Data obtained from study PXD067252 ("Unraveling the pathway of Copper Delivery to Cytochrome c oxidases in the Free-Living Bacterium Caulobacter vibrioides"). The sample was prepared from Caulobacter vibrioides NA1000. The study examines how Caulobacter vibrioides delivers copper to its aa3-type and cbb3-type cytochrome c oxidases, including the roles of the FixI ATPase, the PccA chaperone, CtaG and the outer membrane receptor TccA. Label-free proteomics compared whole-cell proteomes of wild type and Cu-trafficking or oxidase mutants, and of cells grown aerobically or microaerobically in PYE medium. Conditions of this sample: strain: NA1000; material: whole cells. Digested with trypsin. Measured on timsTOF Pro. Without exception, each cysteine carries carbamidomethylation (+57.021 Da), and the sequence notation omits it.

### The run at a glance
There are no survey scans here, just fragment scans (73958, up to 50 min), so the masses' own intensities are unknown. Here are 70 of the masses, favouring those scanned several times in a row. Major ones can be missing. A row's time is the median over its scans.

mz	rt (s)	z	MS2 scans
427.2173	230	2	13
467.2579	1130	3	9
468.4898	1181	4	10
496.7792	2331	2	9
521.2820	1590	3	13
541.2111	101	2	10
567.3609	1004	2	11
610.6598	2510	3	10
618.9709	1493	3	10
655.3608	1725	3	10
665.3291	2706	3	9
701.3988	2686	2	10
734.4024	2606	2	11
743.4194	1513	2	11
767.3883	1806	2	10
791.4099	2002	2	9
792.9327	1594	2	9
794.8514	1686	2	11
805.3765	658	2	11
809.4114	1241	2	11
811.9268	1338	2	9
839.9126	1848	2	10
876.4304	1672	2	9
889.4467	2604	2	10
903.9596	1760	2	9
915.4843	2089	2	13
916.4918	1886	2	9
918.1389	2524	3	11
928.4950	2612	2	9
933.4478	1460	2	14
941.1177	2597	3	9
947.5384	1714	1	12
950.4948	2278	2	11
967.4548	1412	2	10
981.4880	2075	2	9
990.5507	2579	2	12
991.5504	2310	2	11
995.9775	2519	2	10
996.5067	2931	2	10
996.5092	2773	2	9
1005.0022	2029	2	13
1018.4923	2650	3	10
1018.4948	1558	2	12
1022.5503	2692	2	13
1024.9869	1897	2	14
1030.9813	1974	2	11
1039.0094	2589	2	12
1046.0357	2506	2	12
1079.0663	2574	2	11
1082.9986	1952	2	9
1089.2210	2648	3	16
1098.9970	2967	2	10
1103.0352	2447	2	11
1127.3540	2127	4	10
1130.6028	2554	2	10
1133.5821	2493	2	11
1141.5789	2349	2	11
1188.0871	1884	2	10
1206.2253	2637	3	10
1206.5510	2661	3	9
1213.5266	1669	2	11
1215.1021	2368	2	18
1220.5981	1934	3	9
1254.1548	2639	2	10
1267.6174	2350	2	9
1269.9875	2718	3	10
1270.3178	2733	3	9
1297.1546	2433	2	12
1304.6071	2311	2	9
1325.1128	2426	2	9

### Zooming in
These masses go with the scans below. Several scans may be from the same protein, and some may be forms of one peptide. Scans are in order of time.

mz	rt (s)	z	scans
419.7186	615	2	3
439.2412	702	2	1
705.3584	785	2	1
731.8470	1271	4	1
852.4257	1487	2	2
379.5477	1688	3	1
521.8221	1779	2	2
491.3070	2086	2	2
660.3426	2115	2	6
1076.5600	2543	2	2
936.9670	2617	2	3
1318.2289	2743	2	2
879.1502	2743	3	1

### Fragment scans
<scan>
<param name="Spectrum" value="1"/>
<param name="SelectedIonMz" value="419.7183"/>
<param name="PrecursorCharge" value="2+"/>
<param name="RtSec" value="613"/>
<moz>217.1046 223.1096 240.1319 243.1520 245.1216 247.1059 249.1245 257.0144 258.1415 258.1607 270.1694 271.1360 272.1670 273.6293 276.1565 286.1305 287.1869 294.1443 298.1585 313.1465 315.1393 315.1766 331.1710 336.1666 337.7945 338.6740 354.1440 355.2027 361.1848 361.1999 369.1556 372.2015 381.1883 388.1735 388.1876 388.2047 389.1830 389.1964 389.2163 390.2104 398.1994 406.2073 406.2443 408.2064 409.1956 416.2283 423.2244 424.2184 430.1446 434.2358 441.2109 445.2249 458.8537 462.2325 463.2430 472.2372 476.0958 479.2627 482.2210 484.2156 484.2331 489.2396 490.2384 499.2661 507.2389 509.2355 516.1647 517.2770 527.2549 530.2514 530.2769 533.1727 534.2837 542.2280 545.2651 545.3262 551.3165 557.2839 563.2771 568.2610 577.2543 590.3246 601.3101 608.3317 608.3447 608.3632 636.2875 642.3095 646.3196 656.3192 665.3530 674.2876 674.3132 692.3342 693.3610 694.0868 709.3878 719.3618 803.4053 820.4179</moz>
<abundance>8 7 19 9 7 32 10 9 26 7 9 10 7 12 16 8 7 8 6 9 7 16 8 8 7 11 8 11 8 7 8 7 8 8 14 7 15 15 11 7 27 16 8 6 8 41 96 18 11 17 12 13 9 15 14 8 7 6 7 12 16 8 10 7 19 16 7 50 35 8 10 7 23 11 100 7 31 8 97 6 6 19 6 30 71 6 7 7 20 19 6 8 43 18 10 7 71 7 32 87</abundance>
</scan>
Fragment matches:
545.2651: b5-H2O
563.2771: b5
423.2244: y3
608.3447: y5
709.3878: y6
674.3132: b6-H2O
551.3165: y4
398.1994: b4-H2O
258.1415: y2-H2O
534.2837: y4-NH3
590.3246: y5-H2O
692.3342: b6
276.1565: y2
462.2325: internal GKFE
273.6293: b5-NH3^2+
355.2027: y6^2+
Candidate: ETGKFEK
Reliability: 99%
Also possible: nothing close
Source protein: Ferredoxin-1 (fdxA, Q45972)

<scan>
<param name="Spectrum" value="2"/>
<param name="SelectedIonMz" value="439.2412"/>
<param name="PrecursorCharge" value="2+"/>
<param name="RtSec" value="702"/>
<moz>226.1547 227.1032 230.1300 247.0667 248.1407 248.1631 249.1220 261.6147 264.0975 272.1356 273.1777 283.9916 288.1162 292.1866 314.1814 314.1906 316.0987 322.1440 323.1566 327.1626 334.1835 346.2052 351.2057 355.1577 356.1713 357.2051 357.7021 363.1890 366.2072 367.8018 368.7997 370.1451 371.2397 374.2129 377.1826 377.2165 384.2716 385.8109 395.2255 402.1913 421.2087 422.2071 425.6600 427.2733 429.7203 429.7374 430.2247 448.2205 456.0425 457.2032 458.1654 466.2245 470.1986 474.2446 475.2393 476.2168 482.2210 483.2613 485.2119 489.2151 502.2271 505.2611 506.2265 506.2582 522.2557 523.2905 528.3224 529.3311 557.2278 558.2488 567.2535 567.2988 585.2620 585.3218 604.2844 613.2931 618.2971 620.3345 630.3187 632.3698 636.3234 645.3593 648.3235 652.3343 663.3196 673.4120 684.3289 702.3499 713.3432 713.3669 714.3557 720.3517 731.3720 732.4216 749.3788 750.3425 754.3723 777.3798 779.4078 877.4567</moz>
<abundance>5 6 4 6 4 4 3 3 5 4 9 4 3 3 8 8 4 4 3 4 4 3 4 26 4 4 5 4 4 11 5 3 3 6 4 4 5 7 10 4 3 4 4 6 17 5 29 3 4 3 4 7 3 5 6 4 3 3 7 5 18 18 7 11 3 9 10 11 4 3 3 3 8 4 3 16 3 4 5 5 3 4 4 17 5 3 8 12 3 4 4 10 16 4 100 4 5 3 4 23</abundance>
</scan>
Fragment matches:
749.3788: y6
502.2271: internal PEQF
652.3343: y5
731.3720: b6
613.2931: b5-NH3
506.2582: y4-NH3
395.2255: y3
523.2905: y4
466.2245: b4-NH3
506.2265: internal EQFT
226.1547: b2
630.3187: b5
377.2165: y3-H2O
248.1631: y2
713.3669: b6-H2O
714.3557: b6-NH3
377.1826: internal QFT
483.2613: b4
Candidate: KPEQFTK
Reliability: 99%
Also possible: nothing close
Source protein: Arsenate reductase (CCNA_01571, A0A0H3C8A8)

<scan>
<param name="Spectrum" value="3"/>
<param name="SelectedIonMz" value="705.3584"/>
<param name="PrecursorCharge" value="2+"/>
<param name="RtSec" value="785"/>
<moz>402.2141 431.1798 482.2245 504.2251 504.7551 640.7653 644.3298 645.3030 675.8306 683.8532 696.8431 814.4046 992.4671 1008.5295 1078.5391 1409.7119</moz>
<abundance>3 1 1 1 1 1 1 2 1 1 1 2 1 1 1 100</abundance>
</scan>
Fragment matches:
1409.7119: prec
402.2141: b4
814.4046: y8
504.7551: y10^2+
1008.5295: y10
696.8431: prec-NH3^2+
Candidate: ASSRPPPPATDSAR
Reliability: 60%
Also possible: nothing close
Source protein: citrate synthase (unknown stereospecificity) (CCNA_03758, A0A0H3CD20), if the peptide is right

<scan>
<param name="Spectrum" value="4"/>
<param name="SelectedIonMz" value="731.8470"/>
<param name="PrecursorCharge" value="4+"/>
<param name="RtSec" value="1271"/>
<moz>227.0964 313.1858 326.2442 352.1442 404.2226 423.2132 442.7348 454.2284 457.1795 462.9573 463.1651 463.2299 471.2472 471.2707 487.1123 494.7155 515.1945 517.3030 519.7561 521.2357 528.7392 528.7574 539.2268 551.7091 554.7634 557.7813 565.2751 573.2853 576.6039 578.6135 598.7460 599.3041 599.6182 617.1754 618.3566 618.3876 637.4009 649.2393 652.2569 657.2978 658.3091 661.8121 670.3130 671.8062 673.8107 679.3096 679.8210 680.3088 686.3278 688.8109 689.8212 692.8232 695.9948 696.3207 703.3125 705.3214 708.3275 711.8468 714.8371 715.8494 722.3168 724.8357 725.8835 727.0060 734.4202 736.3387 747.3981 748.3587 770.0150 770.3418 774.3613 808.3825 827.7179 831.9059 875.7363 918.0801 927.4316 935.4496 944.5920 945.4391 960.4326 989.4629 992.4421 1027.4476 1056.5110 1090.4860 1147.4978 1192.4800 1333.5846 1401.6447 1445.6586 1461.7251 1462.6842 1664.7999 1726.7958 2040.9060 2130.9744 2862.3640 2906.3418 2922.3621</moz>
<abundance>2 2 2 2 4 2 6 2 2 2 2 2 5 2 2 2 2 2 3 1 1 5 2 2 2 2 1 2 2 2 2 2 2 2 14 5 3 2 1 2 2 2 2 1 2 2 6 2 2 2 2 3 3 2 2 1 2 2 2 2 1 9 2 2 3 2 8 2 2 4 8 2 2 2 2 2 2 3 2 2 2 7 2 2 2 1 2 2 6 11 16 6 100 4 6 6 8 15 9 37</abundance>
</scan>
Fragment matches: nothing assigned
Candidate: unidentified

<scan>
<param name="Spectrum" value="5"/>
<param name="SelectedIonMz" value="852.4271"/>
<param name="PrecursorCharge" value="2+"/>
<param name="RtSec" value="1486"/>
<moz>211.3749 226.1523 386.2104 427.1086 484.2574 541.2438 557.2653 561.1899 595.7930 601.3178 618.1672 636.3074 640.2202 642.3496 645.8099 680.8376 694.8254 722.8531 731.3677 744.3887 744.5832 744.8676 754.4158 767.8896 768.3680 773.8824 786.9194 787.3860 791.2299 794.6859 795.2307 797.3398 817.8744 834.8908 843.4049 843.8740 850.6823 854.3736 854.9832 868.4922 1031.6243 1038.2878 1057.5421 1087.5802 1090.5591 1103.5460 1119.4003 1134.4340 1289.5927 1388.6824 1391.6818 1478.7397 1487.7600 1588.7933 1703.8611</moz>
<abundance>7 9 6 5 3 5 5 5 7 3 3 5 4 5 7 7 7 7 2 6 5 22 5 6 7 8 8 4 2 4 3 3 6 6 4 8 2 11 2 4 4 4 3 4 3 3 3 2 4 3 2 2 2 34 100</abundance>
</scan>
Fragment matches:
1588.7933: b14
226.1523: b2
694.8254: b12^2+
636.3074: b11-H2O^2+
1289.5927: b11
1103.5460: b9
601.3178: y6
1388.6824: b12
1487.7600: b13
731.3677: b6
Candidate: KPEQFTKEDGEVVTP
Reliability: 99%
Also possible: nothing close
Source protein: Arsenate reductase (CCNA_01571, A0A0H3C8A8)

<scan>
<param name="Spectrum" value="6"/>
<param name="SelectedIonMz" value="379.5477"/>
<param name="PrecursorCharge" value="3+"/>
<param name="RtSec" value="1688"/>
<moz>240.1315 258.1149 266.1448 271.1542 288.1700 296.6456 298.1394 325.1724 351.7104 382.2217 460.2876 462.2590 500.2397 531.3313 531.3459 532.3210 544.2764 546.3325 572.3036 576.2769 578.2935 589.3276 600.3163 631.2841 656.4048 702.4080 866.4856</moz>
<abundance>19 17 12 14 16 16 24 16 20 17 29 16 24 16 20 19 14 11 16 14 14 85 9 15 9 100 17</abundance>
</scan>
Fragment matches: nothing assigned
Candidate: unassigned

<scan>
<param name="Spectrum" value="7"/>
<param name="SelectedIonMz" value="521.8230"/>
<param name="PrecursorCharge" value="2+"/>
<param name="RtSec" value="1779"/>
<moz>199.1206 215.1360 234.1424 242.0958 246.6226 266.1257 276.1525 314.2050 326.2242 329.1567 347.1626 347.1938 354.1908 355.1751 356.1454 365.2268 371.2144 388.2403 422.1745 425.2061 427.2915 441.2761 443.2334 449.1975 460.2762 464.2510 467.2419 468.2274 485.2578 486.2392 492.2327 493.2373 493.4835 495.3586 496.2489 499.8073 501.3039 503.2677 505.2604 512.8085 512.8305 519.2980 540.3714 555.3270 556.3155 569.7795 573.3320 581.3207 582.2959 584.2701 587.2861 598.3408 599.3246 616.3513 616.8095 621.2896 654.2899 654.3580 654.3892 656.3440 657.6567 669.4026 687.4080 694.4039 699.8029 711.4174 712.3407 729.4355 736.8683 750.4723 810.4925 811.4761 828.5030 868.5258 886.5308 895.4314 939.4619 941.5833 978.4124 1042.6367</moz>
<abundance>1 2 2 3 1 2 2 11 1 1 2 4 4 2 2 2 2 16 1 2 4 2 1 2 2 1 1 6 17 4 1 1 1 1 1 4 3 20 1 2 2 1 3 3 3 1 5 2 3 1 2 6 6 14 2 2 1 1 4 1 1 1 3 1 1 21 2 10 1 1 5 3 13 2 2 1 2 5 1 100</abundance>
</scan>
Fragment matches: nothing assigned
Candidate: no reliable match

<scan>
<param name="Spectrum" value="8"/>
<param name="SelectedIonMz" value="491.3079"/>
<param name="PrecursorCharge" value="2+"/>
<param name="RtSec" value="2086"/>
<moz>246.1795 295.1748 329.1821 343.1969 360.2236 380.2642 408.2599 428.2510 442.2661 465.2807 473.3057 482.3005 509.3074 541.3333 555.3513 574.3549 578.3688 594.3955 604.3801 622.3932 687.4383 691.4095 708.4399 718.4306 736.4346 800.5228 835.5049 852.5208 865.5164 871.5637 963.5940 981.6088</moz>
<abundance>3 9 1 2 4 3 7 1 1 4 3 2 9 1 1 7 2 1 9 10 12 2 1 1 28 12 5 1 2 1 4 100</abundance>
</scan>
Fragment matches: nothing assigned
Candidate: no peptide assigned

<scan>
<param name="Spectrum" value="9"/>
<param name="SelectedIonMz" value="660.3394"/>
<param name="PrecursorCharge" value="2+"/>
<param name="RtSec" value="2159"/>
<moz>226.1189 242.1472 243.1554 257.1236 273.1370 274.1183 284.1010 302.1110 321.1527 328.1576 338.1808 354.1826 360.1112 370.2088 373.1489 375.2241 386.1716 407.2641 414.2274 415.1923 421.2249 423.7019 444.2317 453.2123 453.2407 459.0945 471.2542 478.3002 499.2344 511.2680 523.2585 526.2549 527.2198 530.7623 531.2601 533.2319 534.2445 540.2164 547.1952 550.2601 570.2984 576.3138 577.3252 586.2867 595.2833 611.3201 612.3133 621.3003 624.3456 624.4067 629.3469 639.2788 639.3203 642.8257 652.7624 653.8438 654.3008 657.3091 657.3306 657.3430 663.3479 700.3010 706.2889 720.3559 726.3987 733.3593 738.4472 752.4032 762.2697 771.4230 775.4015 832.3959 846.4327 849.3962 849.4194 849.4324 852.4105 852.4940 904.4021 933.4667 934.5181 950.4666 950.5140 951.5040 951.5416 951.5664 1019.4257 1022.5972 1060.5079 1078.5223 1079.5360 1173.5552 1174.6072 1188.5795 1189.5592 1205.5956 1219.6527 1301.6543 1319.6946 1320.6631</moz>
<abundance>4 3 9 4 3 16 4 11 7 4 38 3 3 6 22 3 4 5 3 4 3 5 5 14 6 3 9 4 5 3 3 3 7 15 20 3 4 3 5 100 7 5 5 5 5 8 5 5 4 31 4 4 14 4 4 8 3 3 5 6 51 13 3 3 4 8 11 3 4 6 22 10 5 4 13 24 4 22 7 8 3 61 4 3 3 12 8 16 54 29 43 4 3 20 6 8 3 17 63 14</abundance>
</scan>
Fragment matches:
550.2601: y4
950.4666: y7
1060.5079: y8-H2O
663.3479: y5
338.1808: y2
1078.5223: y8
1188.5795: y9-H2O
531.2601: y8-NH3^2+
530.7623: y8-H2O^2+
453.2123: y3
639.3203: b5-H2O
849.4194: y6
832.3959: y6-NH3
471.2542: b4
321.1527: y2-NH3
370.2088: b3
453.2407: b4-H2O
1189.5592: y9-NH3
657.3306: b5
595.2833: y9-NH3^2+
257.1236: internal QQ
752.4032: b6-H2O
242.1472: b2
533.2319: y4-NH3
Candidate: LQQTWLPDYR
Reliability: 99%
Also possible: nothing close
Source protein: Glutamate racemase (murI, A0A0H3CCL4)

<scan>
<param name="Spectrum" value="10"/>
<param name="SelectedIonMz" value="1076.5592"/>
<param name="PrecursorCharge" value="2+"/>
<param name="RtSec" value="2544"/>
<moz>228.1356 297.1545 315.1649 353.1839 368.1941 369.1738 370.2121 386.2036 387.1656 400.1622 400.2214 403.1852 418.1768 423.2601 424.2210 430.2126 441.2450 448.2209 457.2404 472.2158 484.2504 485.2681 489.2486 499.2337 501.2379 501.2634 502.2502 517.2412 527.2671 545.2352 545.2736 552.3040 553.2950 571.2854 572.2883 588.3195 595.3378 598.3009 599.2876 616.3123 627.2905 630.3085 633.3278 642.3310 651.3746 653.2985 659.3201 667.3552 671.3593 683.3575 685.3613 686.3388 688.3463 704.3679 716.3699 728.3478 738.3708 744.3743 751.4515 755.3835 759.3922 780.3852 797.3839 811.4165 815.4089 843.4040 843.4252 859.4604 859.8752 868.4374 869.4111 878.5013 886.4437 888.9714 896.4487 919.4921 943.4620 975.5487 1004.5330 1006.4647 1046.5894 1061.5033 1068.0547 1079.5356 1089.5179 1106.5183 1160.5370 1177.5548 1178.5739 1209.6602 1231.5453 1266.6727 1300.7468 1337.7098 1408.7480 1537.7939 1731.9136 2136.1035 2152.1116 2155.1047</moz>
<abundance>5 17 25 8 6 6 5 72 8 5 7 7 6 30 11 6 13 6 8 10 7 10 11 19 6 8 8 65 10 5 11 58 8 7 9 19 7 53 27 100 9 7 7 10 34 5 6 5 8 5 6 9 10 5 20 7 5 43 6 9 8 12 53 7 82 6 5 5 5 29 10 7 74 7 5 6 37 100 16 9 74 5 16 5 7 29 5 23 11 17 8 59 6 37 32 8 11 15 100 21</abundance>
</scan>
Fragment matches:
616.3123: b6
2152.1116: prec
975.5487: y8
815.4089: b8
1046.5894: y9
886.4437: b9
386.2036: b4
517.2412: b5
1266.6727: y11
552.3040: y4
598.3009: b6-H2O
744.3743: b7
943.4620: b10
1337.7098: y12
651.3746: y5
1408.7480: y13
423.2601: y3
868.4374: b9-H2O
1106.5183: b11
599.2876: b6-NH3
315.1649: b3
1177.5548: b12
499.2337: b5-H2O
588.3195: a6
1209.6602: y10
297.1545: b3-H2O
1068.0547: prec-NH3^2+
489.2486: a5
869.4111: b9-NH3
553.2950: internal PQVVE
878.5013: y7
1089.5179: b11-NH3
368.1941: b4-H2O
430.2126: internal AMVQ
919.4921: y17^2+
369.1738: b4-NH3
1160.5370: b12-NH3
228.1356: internal VQ
Candidate: NTVAMVQAAGYAPQVVEYLK
Reliability: 99%
Also possible: nothing close
Source protein: Arsenate reductase (CCNA_01571, A0A0H3C8A8)

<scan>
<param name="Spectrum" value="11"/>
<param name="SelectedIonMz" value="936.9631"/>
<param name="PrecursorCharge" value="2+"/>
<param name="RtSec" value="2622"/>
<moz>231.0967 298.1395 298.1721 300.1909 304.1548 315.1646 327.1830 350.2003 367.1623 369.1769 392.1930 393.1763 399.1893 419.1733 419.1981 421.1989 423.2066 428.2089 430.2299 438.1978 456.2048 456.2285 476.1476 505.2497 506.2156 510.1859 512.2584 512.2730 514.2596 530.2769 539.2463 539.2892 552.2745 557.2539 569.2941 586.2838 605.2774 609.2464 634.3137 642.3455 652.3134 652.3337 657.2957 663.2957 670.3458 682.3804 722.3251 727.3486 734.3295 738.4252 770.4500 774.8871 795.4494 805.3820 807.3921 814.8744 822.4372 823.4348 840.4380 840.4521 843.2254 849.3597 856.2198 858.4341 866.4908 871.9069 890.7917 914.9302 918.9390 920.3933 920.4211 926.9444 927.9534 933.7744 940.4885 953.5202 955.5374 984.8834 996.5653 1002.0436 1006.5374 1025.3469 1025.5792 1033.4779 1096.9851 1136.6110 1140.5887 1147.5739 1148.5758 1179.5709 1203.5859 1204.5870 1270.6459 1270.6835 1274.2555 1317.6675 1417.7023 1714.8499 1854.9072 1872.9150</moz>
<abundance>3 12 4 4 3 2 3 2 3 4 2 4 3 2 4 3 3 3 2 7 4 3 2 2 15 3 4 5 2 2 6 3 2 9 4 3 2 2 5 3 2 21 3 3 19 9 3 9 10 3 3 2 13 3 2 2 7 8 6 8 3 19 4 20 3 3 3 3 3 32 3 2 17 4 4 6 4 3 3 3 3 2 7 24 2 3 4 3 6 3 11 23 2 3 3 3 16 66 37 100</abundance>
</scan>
Fragment matches:
1872.9150: prec
1714.8499: y16
920.3933: y8
1033.4779: y9
652.3337: b7-H2O
670.3458: b7
849.3597: y7
927.9534: prec-H2O^2+
1417.7023: y13
506.2156: y4
298.1395: internal PAE
1203.5859: y11
734.3295: y6
727.3486: b8
557.2539: b6
840.4521: b9
822.4372: b9-H2O
438.1978: b5-H2O
953.5202: b10
539.2463: b6-H2O
512.2730: internal PAETL
569.2941: internal PAETLG
456.2048: b5
1006.5374: b11-H2O
399.1893: internal TPAE
231.0967: internal ET
642.3455: a7
605.2774: y5
Candidate: GTPAETLGLLADEVSDER
Reliability: 99%
Also possible: nothing close
Source protein: Arsenate reductase (CCNA_01571, A0A0H3C8A8)

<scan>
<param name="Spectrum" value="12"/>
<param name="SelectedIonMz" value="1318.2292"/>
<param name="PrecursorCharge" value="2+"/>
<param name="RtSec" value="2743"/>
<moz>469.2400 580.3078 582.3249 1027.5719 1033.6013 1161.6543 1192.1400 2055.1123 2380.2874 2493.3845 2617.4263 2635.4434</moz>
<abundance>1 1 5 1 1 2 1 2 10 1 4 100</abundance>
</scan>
Fragment matches:
2635.4434: prec
2380.2874: y23
582.3249: b7
1161.6543: b12
1027.5719: y19^2+
580.3078: y4
1033.6013: b11
2493.3845: y24
Candidate: AALPAGTPLIQQPAATAEGLALYLER
Reliability: 60%
Also possible: nothing close
Source protein: Glutamate racemase (murI, A0A0H3CCL4), if the peptide is right

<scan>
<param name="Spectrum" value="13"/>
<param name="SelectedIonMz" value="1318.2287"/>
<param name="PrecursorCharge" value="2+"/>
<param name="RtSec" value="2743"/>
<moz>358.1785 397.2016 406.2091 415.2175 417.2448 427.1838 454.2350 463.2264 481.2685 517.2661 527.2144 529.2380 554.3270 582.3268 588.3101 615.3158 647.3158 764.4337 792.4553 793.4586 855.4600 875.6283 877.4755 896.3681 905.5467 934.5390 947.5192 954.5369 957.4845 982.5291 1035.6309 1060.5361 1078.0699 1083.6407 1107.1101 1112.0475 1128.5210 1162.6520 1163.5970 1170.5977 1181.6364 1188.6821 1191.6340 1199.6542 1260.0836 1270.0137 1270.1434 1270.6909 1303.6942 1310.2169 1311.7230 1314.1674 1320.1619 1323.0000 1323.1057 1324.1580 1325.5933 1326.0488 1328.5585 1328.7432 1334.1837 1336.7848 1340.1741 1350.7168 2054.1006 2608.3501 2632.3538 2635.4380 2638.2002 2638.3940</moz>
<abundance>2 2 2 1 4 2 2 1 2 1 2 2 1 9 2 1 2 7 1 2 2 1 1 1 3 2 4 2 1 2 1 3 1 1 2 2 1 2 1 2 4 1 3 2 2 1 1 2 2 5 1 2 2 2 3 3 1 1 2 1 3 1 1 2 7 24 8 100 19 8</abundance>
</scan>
Fragment matches:
2635.4380: prec
582.3268: b7
764.4337: y6
2054.1006: y19
1181.6364: y23-H2O^2+
417.2448: y3
905.5467: b10
481.2685: b6
934.5390: y8
792.4553: b9
554.3270: a7
1311.7230: b14-H2O
Candidate: AALPAGTPLIQQPAATAEGLALYLER
Reliability: 90%
Also possible: nothing close
Source protein: Glutamate racemase (murI, A0A0H3CCL4)

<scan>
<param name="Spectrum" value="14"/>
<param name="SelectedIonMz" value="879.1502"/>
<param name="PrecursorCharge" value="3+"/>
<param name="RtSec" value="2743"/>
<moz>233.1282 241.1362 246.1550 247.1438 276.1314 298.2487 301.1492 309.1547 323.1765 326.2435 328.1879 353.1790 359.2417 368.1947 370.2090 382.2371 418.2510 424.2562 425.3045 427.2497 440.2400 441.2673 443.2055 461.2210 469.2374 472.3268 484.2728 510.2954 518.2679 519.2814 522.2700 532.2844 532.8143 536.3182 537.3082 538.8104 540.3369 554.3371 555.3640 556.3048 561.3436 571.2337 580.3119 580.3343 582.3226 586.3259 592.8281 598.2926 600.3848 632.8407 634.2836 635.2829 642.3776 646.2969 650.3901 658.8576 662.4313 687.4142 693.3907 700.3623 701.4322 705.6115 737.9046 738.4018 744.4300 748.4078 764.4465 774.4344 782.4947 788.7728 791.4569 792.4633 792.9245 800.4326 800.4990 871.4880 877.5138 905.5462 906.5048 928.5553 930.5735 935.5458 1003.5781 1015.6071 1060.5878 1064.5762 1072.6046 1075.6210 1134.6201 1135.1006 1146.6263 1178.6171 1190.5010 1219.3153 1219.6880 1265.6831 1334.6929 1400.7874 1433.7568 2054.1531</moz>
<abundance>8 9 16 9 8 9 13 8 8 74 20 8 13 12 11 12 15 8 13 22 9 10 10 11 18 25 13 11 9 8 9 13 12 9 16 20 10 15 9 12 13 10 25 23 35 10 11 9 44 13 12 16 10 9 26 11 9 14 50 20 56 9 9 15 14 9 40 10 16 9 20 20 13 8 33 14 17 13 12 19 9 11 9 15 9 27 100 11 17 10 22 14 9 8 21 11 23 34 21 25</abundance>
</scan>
Same neutral mass as scan 13, in a different charge state and at about the same time. The peaks in common include scan 13's b7, b9 and b10.
Fragment matches:
693.3907: y5
582.3226: b7
1400.7874: b15
580.3119: y4
2054.1531: y19
792.4633: b9
1134.6201: y10
877.5138: y7
738.4018: y14^2+ isotope
1015.6071: b11-H2O
905.5462: b10
532.2844: y9^2+
792.9245: y15-H2O^2+
737.9046: y14^2+
424.2562: b5
Candidate: AALPAGTPLIQQPAATAEGLALYLER
Reliability: 90%
Also possible: nothing close
Source protein: Glutamate racemase (murI, A0A0H3CCL4)

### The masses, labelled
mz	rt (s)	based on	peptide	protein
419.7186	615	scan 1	ETGKFEK	fdxA
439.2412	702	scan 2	KPEQFTK	Arsenate reductase (A0A0H3C8A8)
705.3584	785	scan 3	ASSRPPPPATDSAR (uncertain)	citrate synthase (unknown stereospecificity) (A0A0H3CD20), if the peptide is right
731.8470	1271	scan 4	unknown	-
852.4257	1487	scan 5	KPEQFTKEDGEVVTP	Arsenate reductase (A0A0H3C8A8)
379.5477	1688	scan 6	unknown	-
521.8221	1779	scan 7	unknown	-
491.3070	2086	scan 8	unknown	-
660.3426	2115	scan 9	LQQTWLPDYR	murI
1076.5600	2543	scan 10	NTVAMVQAAGYAPQVVEYLK	Arsenate reductase (A0A0H3C8A8)
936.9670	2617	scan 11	GTPAETLGLLADEVSDER	Arsenate reductase (A0A0H3C8A8)
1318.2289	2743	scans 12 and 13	AALPAGTPLIQQPAATAEGLALYLER	murI
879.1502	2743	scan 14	AALPAGTPLIQQPAATAEGLALYLER	murI

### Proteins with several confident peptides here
- Scans 2, 5, 10 and 11: 4 peptides of Arsenate reductase (CCNA_01571, A0A0H3C8A8). These scans cover residues 21-40, 67-84 and 123-137 of its 137 residues.
- Scans 9, 13 and 14: 2 peptides of Glutamate racemase (murI, A0A0H3CCL4). These scans cover residues 80-89 and 217-242 of its 282 residues. Scan 12 may belong here too.